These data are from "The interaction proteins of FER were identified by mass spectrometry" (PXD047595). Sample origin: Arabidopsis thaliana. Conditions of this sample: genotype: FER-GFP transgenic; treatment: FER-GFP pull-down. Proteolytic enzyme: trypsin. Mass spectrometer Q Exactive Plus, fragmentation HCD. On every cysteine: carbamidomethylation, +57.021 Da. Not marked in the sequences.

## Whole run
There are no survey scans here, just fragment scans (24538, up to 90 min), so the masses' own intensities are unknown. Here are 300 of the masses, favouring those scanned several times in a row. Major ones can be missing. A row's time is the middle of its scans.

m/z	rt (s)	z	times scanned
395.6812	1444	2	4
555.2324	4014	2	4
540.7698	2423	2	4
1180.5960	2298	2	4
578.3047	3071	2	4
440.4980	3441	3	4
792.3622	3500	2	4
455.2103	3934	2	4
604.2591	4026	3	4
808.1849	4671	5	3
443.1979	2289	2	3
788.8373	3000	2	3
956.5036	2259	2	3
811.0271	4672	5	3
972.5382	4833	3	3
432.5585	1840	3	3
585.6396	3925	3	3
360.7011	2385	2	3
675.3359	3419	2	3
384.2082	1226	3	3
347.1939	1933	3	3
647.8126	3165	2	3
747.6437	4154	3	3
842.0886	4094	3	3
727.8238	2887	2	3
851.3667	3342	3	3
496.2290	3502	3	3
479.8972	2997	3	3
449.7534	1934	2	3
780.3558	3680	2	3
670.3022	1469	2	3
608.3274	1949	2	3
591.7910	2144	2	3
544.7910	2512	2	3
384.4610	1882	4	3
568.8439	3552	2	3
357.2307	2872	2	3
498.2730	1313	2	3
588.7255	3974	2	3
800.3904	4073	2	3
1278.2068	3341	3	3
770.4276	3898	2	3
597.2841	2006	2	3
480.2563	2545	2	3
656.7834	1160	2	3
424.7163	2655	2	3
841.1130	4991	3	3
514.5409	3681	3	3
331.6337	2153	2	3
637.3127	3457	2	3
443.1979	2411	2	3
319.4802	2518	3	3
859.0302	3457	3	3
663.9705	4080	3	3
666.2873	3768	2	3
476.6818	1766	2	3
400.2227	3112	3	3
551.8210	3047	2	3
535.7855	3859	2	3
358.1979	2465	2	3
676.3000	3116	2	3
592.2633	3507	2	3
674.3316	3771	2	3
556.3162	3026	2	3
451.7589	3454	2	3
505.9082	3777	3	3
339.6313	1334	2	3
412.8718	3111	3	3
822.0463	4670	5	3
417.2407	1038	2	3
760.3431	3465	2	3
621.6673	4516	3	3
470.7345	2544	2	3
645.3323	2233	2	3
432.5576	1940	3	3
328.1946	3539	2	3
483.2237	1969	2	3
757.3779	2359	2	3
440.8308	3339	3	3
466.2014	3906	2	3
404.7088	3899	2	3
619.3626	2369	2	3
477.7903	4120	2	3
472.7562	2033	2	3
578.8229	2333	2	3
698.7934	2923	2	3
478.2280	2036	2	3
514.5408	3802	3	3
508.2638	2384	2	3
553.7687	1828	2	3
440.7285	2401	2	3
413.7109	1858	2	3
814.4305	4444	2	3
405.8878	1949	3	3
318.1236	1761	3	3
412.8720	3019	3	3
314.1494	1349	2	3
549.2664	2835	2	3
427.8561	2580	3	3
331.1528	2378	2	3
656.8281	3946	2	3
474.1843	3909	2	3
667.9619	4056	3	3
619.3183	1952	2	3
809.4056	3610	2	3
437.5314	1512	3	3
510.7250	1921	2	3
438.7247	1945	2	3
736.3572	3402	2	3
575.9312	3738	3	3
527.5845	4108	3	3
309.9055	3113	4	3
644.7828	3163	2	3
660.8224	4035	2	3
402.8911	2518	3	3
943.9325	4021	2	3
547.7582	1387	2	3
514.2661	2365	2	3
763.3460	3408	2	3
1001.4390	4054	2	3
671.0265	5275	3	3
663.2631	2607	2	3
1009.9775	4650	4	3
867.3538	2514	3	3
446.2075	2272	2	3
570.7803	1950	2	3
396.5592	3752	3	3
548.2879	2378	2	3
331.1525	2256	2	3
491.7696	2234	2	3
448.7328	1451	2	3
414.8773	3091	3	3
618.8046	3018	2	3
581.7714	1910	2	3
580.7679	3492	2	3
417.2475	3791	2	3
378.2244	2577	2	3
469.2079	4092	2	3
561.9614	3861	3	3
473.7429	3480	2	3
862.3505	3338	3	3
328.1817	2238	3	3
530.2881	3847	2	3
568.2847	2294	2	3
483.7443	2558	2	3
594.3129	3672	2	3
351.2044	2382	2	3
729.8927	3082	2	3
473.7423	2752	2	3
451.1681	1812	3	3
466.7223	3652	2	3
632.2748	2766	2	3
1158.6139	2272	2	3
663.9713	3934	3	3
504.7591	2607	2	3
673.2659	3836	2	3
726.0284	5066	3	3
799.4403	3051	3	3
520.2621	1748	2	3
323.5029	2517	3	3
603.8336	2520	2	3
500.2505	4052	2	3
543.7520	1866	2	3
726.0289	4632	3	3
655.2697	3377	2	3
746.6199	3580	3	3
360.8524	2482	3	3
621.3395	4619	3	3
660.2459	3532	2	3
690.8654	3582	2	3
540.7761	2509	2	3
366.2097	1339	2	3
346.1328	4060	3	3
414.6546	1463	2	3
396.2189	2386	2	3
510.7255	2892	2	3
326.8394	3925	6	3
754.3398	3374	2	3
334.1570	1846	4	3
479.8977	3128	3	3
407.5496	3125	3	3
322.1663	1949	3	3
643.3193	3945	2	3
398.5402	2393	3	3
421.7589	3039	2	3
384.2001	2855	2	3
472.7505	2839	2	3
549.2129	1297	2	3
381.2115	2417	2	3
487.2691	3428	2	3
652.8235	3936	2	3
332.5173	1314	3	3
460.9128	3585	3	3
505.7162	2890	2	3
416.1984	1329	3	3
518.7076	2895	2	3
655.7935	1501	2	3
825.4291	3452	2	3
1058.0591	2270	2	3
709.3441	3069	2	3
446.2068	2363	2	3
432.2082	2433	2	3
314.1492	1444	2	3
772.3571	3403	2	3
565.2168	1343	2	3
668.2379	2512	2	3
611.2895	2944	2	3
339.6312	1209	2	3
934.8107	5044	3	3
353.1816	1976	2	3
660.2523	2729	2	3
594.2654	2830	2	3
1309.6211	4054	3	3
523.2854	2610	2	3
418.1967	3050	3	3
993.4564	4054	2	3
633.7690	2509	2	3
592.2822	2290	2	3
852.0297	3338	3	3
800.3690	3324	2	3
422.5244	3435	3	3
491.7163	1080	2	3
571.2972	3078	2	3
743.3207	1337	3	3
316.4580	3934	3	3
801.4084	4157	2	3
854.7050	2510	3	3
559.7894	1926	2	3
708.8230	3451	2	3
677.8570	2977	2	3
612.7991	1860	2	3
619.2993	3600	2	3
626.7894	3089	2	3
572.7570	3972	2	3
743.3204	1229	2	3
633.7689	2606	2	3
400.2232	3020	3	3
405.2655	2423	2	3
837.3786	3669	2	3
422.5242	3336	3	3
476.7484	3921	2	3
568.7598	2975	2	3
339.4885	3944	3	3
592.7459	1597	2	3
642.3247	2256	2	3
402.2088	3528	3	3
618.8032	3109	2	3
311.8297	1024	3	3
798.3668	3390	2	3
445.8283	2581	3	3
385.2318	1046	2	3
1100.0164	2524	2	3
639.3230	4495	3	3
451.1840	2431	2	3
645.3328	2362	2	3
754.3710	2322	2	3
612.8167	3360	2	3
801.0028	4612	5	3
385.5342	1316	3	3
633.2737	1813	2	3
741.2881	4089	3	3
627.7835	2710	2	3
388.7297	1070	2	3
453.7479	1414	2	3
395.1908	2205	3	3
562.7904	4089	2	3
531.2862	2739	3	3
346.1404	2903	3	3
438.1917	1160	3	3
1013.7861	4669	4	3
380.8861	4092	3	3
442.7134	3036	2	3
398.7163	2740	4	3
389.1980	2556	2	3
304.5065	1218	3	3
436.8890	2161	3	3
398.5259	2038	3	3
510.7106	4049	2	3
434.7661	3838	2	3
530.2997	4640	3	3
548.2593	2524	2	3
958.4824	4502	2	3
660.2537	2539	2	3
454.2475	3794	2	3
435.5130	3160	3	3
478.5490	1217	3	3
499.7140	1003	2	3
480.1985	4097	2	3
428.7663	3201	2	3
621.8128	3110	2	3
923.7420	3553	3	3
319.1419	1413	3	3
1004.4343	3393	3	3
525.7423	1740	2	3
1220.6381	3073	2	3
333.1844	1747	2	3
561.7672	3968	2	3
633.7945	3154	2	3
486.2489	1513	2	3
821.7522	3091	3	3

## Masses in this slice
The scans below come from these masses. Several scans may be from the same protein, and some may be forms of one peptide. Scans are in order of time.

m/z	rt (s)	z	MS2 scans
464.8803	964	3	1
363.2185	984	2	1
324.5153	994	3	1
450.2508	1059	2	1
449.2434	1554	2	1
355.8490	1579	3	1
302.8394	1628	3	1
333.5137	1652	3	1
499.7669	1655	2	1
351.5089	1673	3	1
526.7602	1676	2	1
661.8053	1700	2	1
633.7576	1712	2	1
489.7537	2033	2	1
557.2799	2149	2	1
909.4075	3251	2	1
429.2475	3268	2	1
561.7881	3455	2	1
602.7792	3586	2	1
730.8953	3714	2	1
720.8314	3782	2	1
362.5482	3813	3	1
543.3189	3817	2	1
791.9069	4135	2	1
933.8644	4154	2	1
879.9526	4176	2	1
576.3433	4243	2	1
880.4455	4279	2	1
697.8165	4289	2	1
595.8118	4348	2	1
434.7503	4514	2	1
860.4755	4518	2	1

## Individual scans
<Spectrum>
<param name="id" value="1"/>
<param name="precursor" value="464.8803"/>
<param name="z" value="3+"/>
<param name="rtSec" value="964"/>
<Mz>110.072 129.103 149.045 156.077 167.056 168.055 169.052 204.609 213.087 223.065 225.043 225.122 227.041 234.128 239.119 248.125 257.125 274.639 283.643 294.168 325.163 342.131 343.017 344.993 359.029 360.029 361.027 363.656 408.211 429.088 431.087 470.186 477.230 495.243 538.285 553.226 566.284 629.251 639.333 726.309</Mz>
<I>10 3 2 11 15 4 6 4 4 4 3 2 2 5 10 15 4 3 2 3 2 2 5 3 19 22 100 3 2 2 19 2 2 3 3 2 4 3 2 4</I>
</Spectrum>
Leading candidate: RHNSATPDEQTH, very strong, 99%
Peaks accounted for:
156.08	y1
257.13	y2
629.25	y5
726.31	y6
363.66	y6^2
294.17	b2
408.21	b3
204.61	b3^2
495.24	b4
248.13	b4^2
566.28	b5
283.64	b5^2
477.23	b4-H2O
239.12	b4-H2O^2
274.64	b5-H2O^2
325.16	b6-H2O^2
538.29	a5
342.13	int PDE
470.19	int PDEQ
110.07	immonium H

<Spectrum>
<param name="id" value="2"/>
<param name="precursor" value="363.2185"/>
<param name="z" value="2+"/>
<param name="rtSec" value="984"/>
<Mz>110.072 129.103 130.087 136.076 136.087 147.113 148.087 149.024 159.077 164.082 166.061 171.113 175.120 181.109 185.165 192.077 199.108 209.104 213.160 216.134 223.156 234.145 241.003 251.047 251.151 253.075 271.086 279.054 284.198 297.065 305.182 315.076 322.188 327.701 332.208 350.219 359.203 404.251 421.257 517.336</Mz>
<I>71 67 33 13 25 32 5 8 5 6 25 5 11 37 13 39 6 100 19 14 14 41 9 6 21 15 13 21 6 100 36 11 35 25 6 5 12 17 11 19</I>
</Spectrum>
Leading candidate: AHLVASK, very strong, 99%
Peaks accounted for:
147.11	y1
234.15	y2
305.18	y3
404.25	y4
517.34	y5
327.70	y6^2
209.10	b2
322.19	b3
421.26	b4
129.10	y1-H2O
130.09	y1-NH3
216.13	y2-H2O
181.11	a2
159.08	int AS
171.11	int VA
185.17	int LV-CO
213.16	int LV
223.16	int HL-CO
251.15	int HL
284.20	int LVA
350.22	int HLV
110.07	immonium H

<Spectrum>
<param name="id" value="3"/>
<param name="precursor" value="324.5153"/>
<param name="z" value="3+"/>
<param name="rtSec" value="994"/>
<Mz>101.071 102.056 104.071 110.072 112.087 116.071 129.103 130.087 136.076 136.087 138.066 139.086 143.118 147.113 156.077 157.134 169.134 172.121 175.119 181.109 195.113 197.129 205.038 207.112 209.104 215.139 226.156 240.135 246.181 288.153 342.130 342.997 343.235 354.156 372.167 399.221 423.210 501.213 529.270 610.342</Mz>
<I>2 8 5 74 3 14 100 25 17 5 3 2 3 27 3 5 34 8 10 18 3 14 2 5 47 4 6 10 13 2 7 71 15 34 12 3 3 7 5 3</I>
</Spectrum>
Leading candidate: HAYEKPVK, very strong, 99%
Peaks accounted for:
147.11	y1
246.18	y2
343.24	y3
172.12	y3^2
209.10	b2
372.17	b3
501.21	b4
129.10	y1-H2O
130.09	y1-NH3
354.16	b3-H2O
181.11	a2
169.13	int PV-CO
197.13	int PV
226.16	int KP
102.06	immonium E
110.07	immonium H
136.08	immonium Y

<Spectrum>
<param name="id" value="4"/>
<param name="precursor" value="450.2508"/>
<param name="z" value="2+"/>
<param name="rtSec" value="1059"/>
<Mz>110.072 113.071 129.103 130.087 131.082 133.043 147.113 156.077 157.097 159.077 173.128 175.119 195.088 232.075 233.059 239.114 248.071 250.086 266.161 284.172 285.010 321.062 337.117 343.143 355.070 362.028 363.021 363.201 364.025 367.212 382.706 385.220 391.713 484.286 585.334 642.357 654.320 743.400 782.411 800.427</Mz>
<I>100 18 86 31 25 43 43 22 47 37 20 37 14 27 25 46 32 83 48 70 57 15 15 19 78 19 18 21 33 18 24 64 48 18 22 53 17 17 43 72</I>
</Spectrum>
Leading candidate: VGTGTVTHK, very strong, 99%
Peaks accounted for:
147.11	y1
284.17	y2
385.22	y3
484.29	y4
585.33	y5
642.36	y6
743.40	y7
800.43	y8
157.10	b2
130.09	y1-NH3
266.16	y2-H2O
367.21	y3-H2O
363.20	y7-H2O^2
782.41	y8-H2O
391.71	y8-H2O^2
129.10	a2
131.08	int GT-CO
159.08	int GT
239.11	int TH
110.07	immonium H

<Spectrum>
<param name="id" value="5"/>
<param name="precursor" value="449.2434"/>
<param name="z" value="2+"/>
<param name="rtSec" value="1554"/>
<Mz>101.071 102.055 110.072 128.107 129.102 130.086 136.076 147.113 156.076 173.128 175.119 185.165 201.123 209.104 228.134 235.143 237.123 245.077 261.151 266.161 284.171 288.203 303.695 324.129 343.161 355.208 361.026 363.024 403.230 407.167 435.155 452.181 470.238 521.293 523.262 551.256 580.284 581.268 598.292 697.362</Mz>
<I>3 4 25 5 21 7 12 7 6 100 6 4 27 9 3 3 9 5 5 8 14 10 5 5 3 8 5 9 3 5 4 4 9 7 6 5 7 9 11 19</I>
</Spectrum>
Leading candidate: SLVQDAHK, very strong, 99%
Peaks accounted for:
147.11	y1
284.17	y2
355.21	y3
470.24	y4
598.29	y5
697.36	y6
201.12	b2
129.10	y1-H2O
130.09	y1-NH3
266.16	y2-H2O
580.28	y5-H2O
581.27	y5-NH3
173.13	a2
209.10	int AH
228.13	int VQ
324.13	int DAH
343.16	int VQD
101.07	immonium Q
110.07	immonium H

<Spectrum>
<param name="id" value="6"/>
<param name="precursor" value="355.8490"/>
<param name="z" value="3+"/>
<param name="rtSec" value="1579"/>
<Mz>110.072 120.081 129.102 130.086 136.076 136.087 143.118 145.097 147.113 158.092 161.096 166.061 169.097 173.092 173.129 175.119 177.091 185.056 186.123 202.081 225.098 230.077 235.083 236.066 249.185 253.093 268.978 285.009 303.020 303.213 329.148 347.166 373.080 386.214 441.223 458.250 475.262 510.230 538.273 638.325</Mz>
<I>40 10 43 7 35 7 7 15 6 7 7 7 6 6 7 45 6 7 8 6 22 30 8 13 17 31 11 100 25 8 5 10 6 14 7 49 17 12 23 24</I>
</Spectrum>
Leading candidate: VDNVYGDRK, strong, 90%
Peaks accounted for:
147.11	y1
303.21	y2
475.26	y4
638.33	y5
329.15	b3
129.10	y1-H2O
130.09	y1-NH3
136.08	immonium Y

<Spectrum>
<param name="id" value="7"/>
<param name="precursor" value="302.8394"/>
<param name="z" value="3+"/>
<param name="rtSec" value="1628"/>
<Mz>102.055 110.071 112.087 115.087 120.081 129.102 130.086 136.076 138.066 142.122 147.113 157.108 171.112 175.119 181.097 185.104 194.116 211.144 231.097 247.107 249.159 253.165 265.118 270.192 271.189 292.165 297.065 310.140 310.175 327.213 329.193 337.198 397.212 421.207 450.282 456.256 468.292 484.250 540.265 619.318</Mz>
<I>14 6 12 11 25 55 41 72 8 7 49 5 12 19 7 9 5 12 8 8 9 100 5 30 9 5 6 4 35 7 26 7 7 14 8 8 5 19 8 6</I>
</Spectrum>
Leading candidate: LRPTEYK, very strong, 99%
Peaks accounted for:
147.11	y1
310.18	y2
540.27	y4
397.21	y6^2
270.19	b2
468.29	b4
129.10	y1-H2O
130.09	y1-NH3
292.17	y2-H2O
421.21	y3-H2O
253.17	b2-NH3
175.12	b3-H2O^2
450.28	b4-H2O
231.10	int TE
484.25	int RPTE
102.06	immonium E
112.09	immonium R-NH3
136.08	immonium Y

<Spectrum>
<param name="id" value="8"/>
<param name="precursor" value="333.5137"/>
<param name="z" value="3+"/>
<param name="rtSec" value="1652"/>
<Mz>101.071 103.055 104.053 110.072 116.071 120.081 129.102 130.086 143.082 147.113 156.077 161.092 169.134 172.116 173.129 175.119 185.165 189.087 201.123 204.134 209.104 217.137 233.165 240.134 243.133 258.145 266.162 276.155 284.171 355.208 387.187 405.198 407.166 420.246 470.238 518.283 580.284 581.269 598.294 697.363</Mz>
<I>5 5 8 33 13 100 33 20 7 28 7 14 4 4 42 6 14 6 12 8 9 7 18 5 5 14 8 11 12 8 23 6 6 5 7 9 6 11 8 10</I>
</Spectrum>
Against scan 5, the neutral mass is about 101.05 Da heavier. The peaks in common include scan 5's y1, y2, y3, y4, y5 and y6.
Leading candidate: TSLVQDAHK, very strong, 99%
Peaks accounted for:
147.11	y1
284.17	y2
355.21	y3
470.24	y4
598.29	y5
697.36	y6
189.09	b2
129.10	y1-H2O
130.09	y1-NH3
266.16	y2-H2O
580.28	y5-H2O
581.27	y5-NH3
161.09	a2
101.07	immonium Q
110.07	immonium H

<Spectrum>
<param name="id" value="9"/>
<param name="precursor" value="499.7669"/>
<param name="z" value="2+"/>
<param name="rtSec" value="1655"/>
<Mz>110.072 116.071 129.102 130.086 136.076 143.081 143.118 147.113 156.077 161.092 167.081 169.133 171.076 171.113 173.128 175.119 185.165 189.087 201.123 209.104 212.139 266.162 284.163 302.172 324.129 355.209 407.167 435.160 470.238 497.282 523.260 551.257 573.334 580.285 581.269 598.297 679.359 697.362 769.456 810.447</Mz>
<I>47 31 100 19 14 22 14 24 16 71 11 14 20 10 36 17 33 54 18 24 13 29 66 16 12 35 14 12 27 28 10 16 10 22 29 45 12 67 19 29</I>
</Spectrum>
Same neutral mass as scan 8, at another charge and at about the same time. Recurring here: scan 8's b2, y1, y3, y4, y5 and y6.
Leading candidate: TSLVQDAHK, very strong, 99%
Peaks accounted for:
147.11	y1
355.21	y3
470.24	y4
598.30	y5
697.36	y6
810.45	y7
189.09	b2
302.17	b3
129.10	y1-H2O
130.09	y1-NH3
266.16	y2-H2O
580.29	y5-H2O
581.27	y5-NH3
679.36	y6-H2O
171.08	b2-H2O
284.16	b3-H2O
161.09	a2
173.13	int SL-CO
201.12	int SL
209.10	int AH
324.13	int DAH
110.07	immonium H

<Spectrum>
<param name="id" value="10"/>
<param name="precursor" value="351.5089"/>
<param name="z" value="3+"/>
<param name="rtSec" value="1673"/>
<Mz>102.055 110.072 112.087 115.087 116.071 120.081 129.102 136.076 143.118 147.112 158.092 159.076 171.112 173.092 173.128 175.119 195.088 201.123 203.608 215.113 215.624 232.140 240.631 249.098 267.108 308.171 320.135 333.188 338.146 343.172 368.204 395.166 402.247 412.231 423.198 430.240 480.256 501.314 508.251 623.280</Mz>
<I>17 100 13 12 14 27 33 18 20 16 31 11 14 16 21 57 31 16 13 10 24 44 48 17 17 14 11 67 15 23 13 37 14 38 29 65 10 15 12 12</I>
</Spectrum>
Leading candidate: AEHGIDPTGR, very strong, 99%
Peaks accounted for:
175.12	y1
232.14	y2
333.19	y3
430.24	y4
215.62	y4^2
338.15	b3
395.17	b4
508.25	b5
623.28	b6
158.09	y1-NH3
215.11	y2-NH3
412.23	y4-H2O
320.14	b3-H2O
173.09	a2
480.26	a5
143.12	int GI-CO
159.08	int TG
171.11	int GI
195.09	int HG
249.10	int EH-H2O
267.11	int EH
308.17	int HGI
423.20	int HGID
102.06	immonium E
110.07	immonium H
112.09	immonium R-NH3

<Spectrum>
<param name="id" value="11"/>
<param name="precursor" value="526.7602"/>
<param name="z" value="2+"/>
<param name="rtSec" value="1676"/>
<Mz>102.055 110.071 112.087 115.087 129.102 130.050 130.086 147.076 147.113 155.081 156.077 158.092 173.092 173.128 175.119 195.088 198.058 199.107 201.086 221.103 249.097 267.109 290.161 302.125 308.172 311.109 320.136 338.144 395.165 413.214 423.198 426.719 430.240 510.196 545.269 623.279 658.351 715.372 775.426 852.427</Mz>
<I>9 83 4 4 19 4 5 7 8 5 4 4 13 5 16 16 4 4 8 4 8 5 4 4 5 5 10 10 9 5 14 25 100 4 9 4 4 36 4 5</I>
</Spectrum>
Same neutral mass as scan 10, in a different charge state and at about the same time. Shared peaks include that scan's b3, b4, b6, y1 and y4.
Leading candidate: AEHGIDPTGR, very strong, 99%
Peaks accounted for:
175.12	y1
430.24	y4
545.27	y5
658.35	y6
715.37	y7
852.43	y8
426.72	y8^2
201.09	b2
338.14	b3
395.17	b4
623.28	b6
158.09	y1-NH3
413.21	y4-NH3
320.14	b3-H2O
173.09	a2
195.09	int HG
199.11	int PT
249.10	int EH-H2O
267.11	int EH
308.17	int HGI
423.20	int HGID
102.06	immonium E
110.07	immonium H
112.09	immonium R-NH3

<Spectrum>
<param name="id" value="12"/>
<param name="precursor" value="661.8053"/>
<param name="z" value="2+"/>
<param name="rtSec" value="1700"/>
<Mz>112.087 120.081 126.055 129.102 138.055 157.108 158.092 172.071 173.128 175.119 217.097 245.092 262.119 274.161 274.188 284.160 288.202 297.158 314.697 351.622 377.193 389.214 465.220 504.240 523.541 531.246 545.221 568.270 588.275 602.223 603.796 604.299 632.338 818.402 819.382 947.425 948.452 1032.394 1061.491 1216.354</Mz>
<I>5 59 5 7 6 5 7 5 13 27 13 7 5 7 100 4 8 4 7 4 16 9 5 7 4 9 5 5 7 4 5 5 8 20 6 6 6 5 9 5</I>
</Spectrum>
Leading candidate: FNGGEGEKDDVR, very strong, 99%
Peaks accounted for:
175.12	y1
274.19	y2
389.21	y3
504.24	y4
632.34	y5
818.40	y7
1061.49	y10
531.25	y10^2
588.28	y11^2
262.12	b2
157.11	y1-H2O
158.09	y1-NH3
465.22	y8-H2O^2
245.09	b2-NH3
1032.39	b10-NH3
172.07	int NG
112.09	immonium R-NH3
120.08	immonium F

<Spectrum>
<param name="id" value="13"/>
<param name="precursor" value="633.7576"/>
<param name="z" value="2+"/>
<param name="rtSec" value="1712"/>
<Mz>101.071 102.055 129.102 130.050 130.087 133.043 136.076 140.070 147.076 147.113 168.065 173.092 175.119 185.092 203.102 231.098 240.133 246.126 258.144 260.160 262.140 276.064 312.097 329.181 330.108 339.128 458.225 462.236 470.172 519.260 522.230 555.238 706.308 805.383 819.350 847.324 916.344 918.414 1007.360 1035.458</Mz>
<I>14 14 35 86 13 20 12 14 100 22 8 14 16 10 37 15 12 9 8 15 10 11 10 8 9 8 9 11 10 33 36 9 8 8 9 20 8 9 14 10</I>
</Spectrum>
Leading candidate: KEAENCDCLQ, very strong, 99%
Peaks accounted for:
147.08	y1
260.16	y2
258.14	b2
329.18	b3
458.23	b4
847.32	b7
1007.36	b8
130.05	y1-NH3
240.13	b2-H2O
555.24	b5-NH3
101.07	immonium Q
102.06	immonium E
133.04	immonium C(cam)

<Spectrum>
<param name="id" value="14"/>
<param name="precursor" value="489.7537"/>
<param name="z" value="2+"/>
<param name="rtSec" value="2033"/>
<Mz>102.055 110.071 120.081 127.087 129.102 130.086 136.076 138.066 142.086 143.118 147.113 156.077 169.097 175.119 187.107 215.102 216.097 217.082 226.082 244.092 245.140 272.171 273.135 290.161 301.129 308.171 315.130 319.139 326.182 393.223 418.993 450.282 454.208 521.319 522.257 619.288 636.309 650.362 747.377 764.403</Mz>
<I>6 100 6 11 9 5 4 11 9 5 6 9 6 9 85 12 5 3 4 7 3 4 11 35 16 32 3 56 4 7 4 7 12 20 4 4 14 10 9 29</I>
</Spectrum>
Leading candidate: DVNEAFRK, very strong, 99%
Peaks accounted for:
147.11	y1
450.28	y3
521.32	y4
650.36	y5
764.40	y6
215.10	b2
129.10	y1-H2O
130.09	y1-NH3
747.38	y6-NH3
187.11	a2
315.13	int NEA
102.06	immonium E
120.08	immonium F

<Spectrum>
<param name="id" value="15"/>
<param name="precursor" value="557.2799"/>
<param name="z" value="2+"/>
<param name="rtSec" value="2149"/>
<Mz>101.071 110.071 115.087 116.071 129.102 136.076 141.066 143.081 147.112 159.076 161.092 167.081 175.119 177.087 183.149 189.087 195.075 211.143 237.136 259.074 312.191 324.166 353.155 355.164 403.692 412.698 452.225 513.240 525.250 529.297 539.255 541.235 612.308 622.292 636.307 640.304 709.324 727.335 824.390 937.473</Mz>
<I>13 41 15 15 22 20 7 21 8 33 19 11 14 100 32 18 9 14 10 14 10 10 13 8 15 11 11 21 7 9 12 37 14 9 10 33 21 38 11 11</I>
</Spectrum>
Leading candidate: STSQHVSPITG, very strong, 99%
Peaks accounted for:
177.09	y2
189.09	b2
541.24	b5
640.30	b6
727.34	b7
824.39	b8
412.70	b8^2
937.47	b9
159.08	y2-H2O
622.29	b6-H2O
709.32	b7-H2O
355.16	b7-H2O^2
403.69	b8-H2O^2
161.09	a2
513.24	a5
612.31	a6
183.15	int PI-CO
211.14	int PI
237.14	int HV
312.19	int PIT
324.17	int HVS
353.16	int SQH
452.23	int SQHV
101.07	immonium Q
110.07	immonium H

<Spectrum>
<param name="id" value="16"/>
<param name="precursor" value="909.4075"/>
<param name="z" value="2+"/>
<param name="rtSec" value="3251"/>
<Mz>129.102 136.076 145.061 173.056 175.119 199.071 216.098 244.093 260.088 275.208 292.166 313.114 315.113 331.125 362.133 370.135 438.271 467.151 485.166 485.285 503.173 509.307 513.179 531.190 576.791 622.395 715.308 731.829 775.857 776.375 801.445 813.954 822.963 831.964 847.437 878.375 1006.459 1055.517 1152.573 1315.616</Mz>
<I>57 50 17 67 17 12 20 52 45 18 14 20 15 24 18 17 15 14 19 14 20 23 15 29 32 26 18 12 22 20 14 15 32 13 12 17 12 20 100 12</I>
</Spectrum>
Leading candidate: DGASGDYPGCTDLAYKK, very strong, 99%
Peaks accounted for:
275.21	y2
438.27	y3
509.31	y4
622.40	y5
1055.52	y9
1152.57	y10
576.79	y10^2
173.06	b2
244.09	b3
331.13	b4
503.17	b6
129.10	y1-H2O
313.11	b4-H2O
370.14	b5-H2O
485.17	b6-H2O
145.06	a2
216.10	a3
260.09	int SGD
292.17	int YK
315.11	int PGC
531.19	int PGCTD
136.08	immonium Y

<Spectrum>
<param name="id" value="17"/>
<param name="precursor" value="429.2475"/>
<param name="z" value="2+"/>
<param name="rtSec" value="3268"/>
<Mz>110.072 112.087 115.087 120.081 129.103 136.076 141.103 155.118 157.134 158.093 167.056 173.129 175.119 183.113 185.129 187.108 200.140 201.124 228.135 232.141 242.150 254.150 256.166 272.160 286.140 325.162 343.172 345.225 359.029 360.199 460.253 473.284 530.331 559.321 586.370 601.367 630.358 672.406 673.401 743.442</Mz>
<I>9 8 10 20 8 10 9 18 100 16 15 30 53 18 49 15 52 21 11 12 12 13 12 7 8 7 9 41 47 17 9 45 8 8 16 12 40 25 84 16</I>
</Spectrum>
Leading candidate: NIAVDIGR, very strong, 99%
Peaks accounted for:
175.12	y1
232.14	y2
345.23	y3
460.25	y4
559.32	y5
630.36	y6
743.44	y7
228.14	b2
158.09	y1-NH3
200.14	a2
286.14	int AVD
112.09	immonium R-NH3

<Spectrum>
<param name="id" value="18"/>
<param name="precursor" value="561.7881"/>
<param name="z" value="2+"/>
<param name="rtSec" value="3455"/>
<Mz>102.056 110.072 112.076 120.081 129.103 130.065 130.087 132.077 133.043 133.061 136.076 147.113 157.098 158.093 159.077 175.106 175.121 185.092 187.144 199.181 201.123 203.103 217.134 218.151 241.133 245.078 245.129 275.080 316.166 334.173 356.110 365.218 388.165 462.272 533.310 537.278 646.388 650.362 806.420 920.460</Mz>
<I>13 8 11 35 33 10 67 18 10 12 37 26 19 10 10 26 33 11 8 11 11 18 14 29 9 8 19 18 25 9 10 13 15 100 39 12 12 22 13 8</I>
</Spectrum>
Leading candidate: TTNCLAPFAK, strong, 90%
Peaks accounted for:
147.11	y1
218.15	y2
365.22	y3
462.27	y4
533.31	y5
646.39	y6
806.42	y7
920.46	y8
203.10	b2
129.10	y1-H2O
130.09	y1-NH3
201.12	y2-NH3
185.09	b2-H2O
175.11	a2
217.13	int PF-CO
245.13	int PF
275.08	int NC
316.17	int APF
388.17	int NCL
120.08	immonium F
133.04	immonium C(cam)

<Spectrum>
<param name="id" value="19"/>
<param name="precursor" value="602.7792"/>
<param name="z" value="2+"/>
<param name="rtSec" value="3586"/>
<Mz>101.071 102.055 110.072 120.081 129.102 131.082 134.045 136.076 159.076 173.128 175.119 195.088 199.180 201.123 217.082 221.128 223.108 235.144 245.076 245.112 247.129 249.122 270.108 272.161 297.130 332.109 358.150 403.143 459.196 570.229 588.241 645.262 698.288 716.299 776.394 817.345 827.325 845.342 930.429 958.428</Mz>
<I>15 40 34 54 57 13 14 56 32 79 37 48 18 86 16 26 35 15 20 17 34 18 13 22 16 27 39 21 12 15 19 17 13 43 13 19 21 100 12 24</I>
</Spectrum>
Leading candidate: GHYTEGAELID, very strong, 99%
Peaks accounted for:
134.05	y1
247.13	y2
195.09	b2
358.15	b3
459.20	b4
588.24	b5
645.26	b6
716.30	b7
845.34	b8
958.43	b9
570.23	b5-H2O
698.29	b7-H2O
827.33	b8-H2O
817.35	a8
930.43	a9
102.06	immonium E
110.07	immonium H
136.08	immonium Y

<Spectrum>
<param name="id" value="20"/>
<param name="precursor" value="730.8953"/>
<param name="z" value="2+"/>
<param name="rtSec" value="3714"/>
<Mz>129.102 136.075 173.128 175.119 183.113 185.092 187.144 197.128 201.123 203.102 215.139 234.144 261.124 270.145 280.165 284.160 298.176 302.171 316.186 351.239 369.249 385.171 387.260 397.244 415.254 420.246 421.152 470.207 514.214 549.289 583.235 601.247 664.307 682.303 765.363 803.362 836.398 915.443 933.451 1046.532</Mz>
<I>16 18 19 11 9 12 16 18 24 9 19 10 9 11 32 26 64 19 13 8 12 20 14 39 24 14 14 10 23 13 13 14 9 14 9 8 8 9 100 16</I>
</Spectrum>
Leading candidate: ITTVIPATDESVSK, very strong, 99%
Peaks accounted for:
234.14	y2
420.25	y4
549.29	y5
664.31	y6
765.36	y7
836.40	y8
933.45	y9
1046.53	y10
215.14	b2
316.19	b3
415.25	b4
129.10	y1-H2O
915.44	y9-H2O
197.13	b2-H2O
298.18	b3-H2O
397.24	b4-H2O
187.14	a2
387.26	a4
173.13	int TV-CO
183.11	int TV-H2O
185.09	int TT-H2O
201.12	int TV
203.10	int TT
270.15	int PAT
284.16	int TTV-H2O
302.17	int TTV
385.17	int PATD
514.21	int PATDE
601.25	int PATDES

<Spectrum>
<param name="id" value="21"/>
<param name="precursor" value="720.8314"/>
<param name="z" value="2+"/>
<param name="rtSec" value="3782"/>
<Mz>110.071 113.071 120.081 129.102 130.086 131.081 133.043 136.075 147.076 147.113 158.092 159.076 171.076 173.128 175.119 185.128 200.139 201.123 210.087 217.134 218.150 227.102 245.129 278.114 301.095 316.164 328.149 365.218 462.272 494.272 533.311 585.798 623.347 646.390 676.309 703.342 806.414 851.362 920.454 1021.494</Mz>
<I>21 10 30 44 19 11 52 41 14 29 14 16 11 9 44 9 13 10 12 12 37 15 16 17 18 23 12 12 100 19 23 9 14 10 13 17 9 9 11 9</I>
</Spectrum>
Against scan 18, this peptide measures about 318.09 Da heavier. Recurring here: scan 18's y1, y2, y3, y4, y5, y6, y7 and y8.
Leading candidate: ASCTTNCLAPFAK, very strong, 99%
Peaks accounted for:
147.11	y1
218.15	y2
365.22	y3
462.27	y4
533.31	y5
646.39	y6
806.41	y7
920.45	y8
1021.49	y9
159.08	b2
129.10	y1-H2O
130.09	y1-NH3
200.14	y2-H2O
201.12	y2-NH3
676.31	y12-H2O^2
301.10	b3-H2O
131.08	a2
185.13	int LA
217.13	int PF-CO
245.13	int PF
316.16	int APF
120.08	immonium F
133.04	immonium C(cam)

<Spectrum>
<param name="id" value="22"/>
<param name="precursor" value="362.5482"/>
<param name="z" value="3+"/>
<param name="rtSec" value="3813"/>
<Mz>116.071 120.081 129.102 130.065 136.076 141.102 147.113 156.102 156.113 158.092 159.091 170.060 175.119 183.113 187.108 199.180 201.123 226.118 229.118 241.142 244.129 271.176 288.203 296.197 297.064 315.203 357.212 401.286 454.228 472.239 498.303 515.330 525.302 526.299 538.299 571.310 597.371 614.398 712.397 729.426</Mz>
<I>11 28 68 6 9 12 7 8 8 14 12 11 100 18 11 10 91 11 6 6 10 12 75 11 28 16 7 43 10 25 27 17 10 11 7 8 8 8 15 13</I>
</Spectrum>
Leading candidate: DLKDVNLIR, very strong, 99%
Peaks accounted for:
175.12	y1
288.20	y2
401.29	y3
515.33	y4
614.40	y5
729.43	y6
229.12	b2
357.21	b3
472.24	b4
571.31	b5
158.09	y1-NH3
271.18	y2-NH3
498.30	y4-NH3
597.37	y5-NH3
712.40	y6-NH3
454.23	b4-H2O
201.12	a2
244.13	int KD

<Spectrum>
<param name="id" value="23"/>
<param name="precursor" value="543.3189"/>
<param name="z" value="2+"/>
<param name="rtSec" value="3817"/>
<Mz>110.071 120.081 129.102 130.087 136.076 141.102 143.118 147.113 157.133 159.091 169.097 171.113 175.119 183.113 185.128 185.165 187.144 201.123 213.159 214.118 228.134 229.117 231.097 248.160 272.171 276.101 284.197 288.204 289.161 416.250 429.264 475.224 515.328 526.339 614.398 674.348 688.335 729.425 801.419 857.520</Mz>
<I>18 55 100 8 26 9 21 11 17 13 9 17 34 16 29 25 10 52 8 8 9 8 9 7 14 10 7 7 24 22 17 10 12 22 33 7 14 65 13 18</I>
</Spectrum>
The same neutral mass as scan 22, in a different charge state and at about the same time. Shared peaks include that scan's b2, y1, y2, y4, y5 and y6.
Leading candidate: DLKDVNLIR, very strong, 99%
Peaks accounted for:
175.12	y1
288.20	y2
515.33	y4
614.40	y5
729.43	y6
857.52	y7
429.26	y7^2
229.12	b2
201.12	a2

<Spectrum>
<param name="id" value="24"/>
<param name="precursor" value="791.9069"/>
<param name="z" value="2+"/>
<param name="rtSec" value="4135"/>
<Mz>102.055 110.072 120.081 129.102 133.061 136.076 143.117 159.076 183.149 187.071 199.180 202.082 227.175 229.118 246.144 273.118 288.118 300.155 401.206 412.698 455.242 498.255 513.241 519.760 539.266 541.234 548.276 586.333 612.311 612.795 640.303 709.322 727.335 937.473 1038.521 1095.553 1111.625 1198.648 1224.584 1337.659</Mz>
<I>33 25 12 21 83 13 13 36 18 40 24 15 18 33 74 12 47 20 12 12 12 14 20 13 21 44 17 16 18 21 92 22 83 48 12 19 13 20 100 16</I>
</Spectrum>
Compared with scan 15, the neutral mass is about 469.25 Da heavier. The peaks in common include scan 15's b5, b6, b7, b8^2 and b9.
Leading candidate: STSQHVSPITGEILN, very strong, 99%
Peaks accounted for:
133.06	y1
246.14	y2
541.23	b5
640.30	b6
727.34	b7
412.70	b8^2
937.47	b9
1038.52	b10
519.76	b10^2
548.28	b11^2
1224.58	b12
612.80	b12^2
1337.66	b13
229.12	y2-NH3
709.32	b7-H2O
539.27	b11-H2O^2
513.24	a5
612.31	a6
159.08	int TG
187.07	int GE
199.18	int IL-CO
227.18	int IL
288.12	int TGE
300.16	int GEI
401.21	int ITGE
498.26	int PITGE
102.06	immonium E
110.07	immonium H

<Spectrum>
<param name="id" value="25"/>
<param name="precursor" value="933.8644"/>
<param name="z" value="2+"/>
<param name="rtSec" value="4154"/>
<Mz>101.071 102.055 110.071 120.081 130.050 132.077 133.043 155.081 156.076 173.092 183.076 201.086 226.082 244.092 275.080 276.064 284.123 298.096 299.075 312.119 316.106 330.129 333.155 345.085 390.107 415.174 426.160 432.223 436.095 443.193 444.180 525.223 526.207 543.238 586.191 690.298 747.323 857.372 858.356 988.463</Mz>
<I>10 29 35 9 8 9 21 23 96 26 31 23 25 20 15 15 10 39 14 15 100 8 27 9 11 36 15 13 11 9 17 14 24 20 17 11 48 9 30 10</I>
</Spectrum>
Leading candidate: EAENCDCLQGFQVCH, very strong, 99%
Peaks accounted for:
156.08	y1
316.11	y2
415.17	y3
543.24	y4
690.30	y5
747.32	y6
988.46	y8
201.09	b2
330.13	b3
298.10	y2-H2O
525.22	y4-H2O
526.21	y4-NH3
858.36	y7-NH3
183.08	b2-H2O
312.12	b3-H2O
426.16	b4-H2O
586.19	b5-H2O
102.06	a1
173.09	a2
226.08	int EN-H2O
244.09	int EN
275.08	int NC
276.06	int CD
333.16	int QGF
390.11	int NCD
432.22	int GFQV
436.10	int CDC
101.07	immonium Q
110.07	immonium H
120.08	immonium F
133.04	immonium C(cam)

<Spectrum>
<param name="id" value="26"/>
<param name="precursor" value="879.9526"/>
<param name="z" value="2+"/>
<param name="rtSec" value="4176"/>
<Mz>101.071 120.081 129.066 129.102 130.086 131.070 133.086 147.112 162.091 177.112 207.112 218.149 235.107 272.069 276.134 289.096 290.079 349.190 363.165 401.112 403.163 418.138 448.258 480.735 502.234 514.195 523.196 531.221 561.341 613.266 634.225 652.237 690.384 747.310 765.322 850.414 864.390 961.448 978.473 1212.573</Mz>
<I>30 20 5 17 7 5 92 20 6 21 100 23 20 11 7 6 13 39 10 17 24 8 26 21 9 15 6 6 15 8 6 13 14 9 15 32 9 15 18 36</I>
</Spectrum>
Leading candidate: no confident match

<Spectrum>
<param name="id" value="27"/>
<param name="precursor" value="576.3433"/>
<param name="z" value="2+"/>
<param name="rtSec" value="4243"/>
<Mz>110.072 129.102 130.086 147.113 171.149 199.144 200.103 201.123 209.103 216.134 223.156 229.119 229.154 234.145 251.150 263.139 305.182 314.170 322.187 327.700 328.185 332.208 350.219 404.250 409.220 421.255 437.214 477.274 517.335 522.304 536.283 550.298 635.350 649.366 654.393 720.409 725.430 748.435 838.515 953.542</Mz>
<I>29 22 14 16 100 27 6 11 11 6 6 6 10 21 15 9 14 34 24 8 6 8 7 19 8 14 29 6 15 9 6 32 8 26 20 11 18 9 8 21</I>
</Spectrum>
Against scan 2, the neutral mass is about 426.25 Da heavier. Shared peaks include scan 2's y1, y2, y3, y4, y5 and y6^2. Shifted by that mass: that scan's b2 to 635.35 (b6 here), b3 to 748.44 (b7 here).
Leading candidate: VVDLAHLVASK, very strong, 99%
Peaks accounted for:
147.11	y1
234.15	y2
305.18	y3
404.25	y4
517.34	y5
654.39	y6
327.70	y6^2
725.43	y7
838.52	y8
953.54	y9
477.27	y9^2
199.14	b2
314.17	b3
635.35	b6
748.44	b7
129.10	y1-H2O
130.09	y1-NH3
216.13	y2-H2O
171.15	a2
201.12	int DL-CO
209.10	int AH
223.16	int HL-CO
229.12	int DL
251.15	int HL
322.19	int LAH
328.19	int VDL
350.22	int HLV
421.26	int AHLV
437.21	int DLAH
110.07	immonium H

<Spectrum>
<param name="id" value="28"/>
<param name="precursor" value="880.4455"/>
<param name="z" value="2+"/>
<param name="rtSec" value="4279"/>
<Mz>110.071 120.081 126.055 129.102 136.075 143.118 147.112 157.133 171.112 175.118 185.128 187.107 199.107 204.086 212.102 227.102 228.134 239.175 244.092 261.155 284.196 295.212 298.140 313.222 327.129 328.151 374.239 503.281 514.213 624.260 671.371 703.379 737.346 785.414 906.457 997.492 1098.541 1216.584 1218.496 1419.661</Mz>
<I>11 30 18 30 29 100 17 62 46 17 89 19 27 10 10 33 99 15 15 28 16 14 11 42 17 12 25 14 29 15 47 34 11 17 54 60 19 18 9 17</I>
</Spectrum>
Leading candidate: ALVSSGFTPDNPAELGGK, very strong, 99%
Peaks accounted for:
147.11	y1
261.16	y3
374.24	y4
503.28	y5
671.37	y7
785.41	y8
997.49	y10
1098.54	y11
185.13	b2
284.20	b3
129.10	y1-H2O
187.11	y2-NH3
157.13	a2
228.13	int LGG
298.14	int PAE
327.13	int PDN
624.26	int PDNPAE
120.08	immonium F

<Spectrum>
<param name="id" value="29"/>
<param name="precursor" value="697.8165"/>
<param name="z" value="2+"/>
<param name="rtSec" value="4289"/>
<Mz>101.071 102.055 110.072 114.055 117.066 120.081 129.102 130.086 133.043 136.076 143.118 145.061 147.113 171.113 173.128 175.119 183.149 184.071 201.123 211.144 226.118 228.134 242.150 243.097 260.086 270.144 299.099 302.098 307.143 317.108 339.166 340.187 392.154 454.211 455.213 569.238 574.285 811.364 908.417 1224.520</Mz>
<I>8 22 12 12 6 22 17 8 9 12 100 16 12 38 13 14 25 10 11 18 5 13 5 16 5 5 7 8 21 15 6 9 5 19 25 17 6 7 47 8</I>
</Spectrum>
Leading candidate: AVGSGDPLEDFCK, very strong, 99%
Peaks accounted for:
147.11	y1
307.14	y2
454.21	y3
569.24	y4
811.36	y6
908.42	y7
1224.52	y11
171.11	b2
228.13	b3
129.10	y1-H2O
130.09	y1-NH3
143.12	a2
117.07	int GS-CO
145.06	int GS
183.15	int PL-CO
211.14	int PL
260.09	int SGD
317.11	int GSGD
340.19	int PLE
455.21	int DPLE
102.06	immonium E
120.08	immonium F
133.04	immonium C(cam)

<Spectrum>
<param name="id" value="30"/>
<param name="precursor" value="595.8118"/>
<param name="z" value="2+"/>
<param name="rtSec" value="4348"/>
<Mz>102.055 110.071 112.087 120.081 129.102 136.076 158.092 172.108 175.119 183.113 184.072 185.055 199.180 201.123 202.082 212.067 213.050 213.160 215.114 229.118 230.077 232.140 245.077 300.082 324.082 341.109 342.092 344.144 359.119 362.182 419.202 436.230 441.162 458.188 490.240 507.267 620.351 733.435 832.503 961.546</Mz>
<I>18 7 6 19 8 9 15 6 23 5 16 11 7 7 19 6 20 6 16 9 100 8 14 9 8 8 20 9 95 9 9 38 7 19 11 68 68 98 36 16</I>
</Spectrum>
Leading candidate: NDEVLIAGFGR, very strong, 99%
Peaks accounted for:
175.12	y1
232.14	y2
436.23	y4
507.27	y5
620.35	y6
733.44	y7
832.50	y8
961.55	y9
230.08	b2
359.12	b3
458.19	b4
158.09	y1-NH3
215.11	y2-NH3
362.18	y3-NH3
419.20	y4-NH3
490.24	y5-NH3
212.07	b2-H2O
213.05	b2-NH3
341.11	b3-H2O
342.09	b3-NH3
441.16	b4-NH3
202.08	a2
201.12	int EV-CO
213.16	int VL
229.12	int EV
245.08	int DE
344.14	int DEV
102.06	immonium E
112.09	immonium R-NH3
120.08	immonium F

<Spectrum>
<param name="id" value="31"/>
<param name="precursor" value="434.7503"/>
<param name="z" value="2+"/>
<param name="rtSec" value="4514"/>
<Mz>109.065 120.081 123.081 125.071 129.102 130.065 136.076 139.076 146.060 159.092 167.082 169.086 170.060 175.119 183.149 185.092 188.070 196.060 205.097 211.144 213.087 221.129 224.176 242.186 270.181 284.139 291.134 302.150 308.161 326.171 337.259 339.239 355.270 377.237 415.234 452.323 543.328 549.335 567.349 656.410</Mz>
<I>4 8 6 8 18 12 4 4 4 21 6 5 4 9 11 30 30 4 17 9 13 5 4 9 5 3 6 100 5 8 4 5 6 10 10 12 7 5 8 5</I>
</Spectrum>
Leading candidate: DPLKLPW, very strong, 99%
Peaks accounted for:
205.10	y1
302.15	y2
415.23	y3
543.33	y4
656.41	y5
377.24	y6^2
213.09	b2
326.17	b3
567.35	b5
284.14	y2-H2O
308.16	b3-H2O
549.34	b5-H2O
185.09	a2
183.15	int PL-CO
211.14	int PL
242.19	int LK
339.24	int PLK
355.27	int LKL
452.32	int PLKL
159.09	immonium W

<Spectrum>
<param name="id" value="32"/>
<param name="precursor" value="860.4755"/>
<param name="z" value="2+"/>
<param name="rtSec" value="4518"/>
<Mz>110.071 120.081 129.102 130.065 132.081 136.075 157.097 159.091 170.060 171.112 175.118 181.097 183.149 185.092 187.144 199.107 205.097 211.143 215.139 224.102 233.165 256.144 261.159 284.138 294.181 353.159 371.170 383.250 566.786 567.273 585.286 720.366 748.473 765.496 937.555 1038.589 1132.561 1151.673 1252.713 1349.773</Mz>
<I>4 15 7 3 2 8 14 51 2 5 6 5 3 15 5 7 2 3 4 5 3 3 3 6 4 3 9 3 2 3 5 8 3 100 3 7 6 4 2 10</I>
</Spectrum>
Leading candidate: SPWPTLTGDPPLVIAR, very strong, 99%
Peaks accounted for:
175.12	y1
765.50	y7
1038.59	y10
1151.67	y11
1252.71	y12
1349.77	y13
185.09	b2
371.17	b3
748.47	y7-NH3
353.16	b3-H2O
157.10	a2
171.11	int PT-CO
181.10	int PT-H2O
183.15	int PL-CO
187.14	int TL-CO
199.11	int PT
211.14	int PL
215.14	int TL
256.14	int PW-CO
284.14	int PW
585.29	int PTLTGD
159.09	immonium W

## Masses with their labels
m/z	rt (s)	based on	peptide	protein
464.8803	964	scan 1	RHNSATPDEQTH	GLDP1
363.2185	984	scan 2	AHLVASK	GAPB
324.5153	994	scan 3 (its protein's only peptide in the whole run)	HAYEKPVK	UBP12 (or a close relative) (rests on one peptide)
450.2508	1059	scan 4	VGTGTVTHK	CHLP
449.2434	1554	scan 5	SLVQDAHK	GDPDL3 (or a close relative)
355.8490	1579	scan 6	VDNVYGDRK	GLDP1
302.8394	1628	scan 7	LRPTEYK	RPL34B
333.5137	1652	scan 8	TSLVQDAHK	GDPDL3 (or a close relative)
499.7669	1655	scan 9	TSLVQDAHK	GDPDL3 (or a close relative)
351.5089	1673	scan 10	AEHGIDPTGR	TUBB3
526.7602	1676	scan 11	AEHGIDPTGR	TUBB3
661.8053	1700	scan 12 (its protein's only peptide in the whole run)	FNGGEGEKDDVR	CYP81F4 (rests on one peptide)
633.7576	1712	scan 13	KEAENCDCLQ	TUBB3 (or a close relative)
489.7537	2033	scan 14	DVNEAFRK	GAPB
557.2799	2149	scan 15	STSQHVSPITG	RPS16-1
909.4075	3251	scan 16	DGASGDYPGCTDLAYKK	GDPDL3
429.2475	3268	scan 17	NIAVDIGR	CHLP
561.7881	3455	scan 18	TTNCLAPFAK	GAPB
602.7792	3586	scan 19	GHYTEGAELID	TUBB3 (or a close relative)
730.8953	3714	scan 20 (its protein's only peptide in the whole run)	ITTVIPATDESVSK	AHASS1 (rests on one peptide)
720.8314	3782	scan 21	ASCTTNCLAPFAK	GAPB
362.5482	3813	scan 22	DLKDVNLIR	GDPDL3
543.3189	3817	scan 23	DLKDVNLIR	GDPDL3
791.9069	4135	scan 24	STSQHVSPITGEILN	RPS16-1
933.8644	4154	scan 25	EAENCDCLQGFQVCH	TUBB3 (or a close relative)
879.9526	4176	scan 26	no label	-
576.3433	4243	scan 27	VVDLAHLVASK	GAPB
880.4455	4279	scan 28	ALVSSGFTPDNPAELGGK	HSP90-6
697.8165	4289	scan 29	AVGSGDPLEDFCK	GAPB
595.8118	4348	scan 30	NDEVLIAGFGR	RPS23B (or a close relative)
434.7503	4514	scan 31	DPLKLPW	GAPB
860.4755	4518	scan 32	SPWPTLTGDPPLVIAR	GDPDL3

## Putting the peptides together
- Scans 1 and 6: 2 peptides of Glycine dehydrogenase (decarboxylating) 1, mitochondrial (GLDP1, Q94B78). These scans cover residues 82-93 and 1011-1019 of its 1037 residues.
- Scans 2, 14, 18, 21, 27, 29 and 31: 7 peptides of Glyceraldehyde-3-phosphate dehydrogenase GAPB, chloroplastic (GAPB, P25857). These scans cover residues 161-167, 233-245, 340-347, 407-417 and 423-435 of its 447 residues.
- Scans 4 and 17: 2 peptides of Geranylgeranyl diphosphate reductase, chloroplastic (CHLP, Q9CA67). These scans cover residues 127-134 and 276-284 of its 467 residues.
- Scans 5, 8, 9, 16, 22, 23 and 32: 5 peptides of Glycerophosphodiester phosphodiesterase GDPDL3 (GDPDL3, Q9SZ11). These scans cover residues 34-49, 133-141, 282-290 and 366-382 of its 759 residues. 2 of the peptides could also come from a close relative.
- Scans 10, 11, 13, 19 and 25: 4 peptides of Tubulin beta-3 chain (TUBB3, Q9ASR0). These scans cover residues 26-35, 104-114 and 122-137 of its 450 residues. 3 of the peptides could also come from a close relative.
- Scans 15 and 24: 2 peptides of Small ribosomal subunit protein bS16cy (RPS16-1, O65686). These scans cover residues 99-113 of its 113 residues.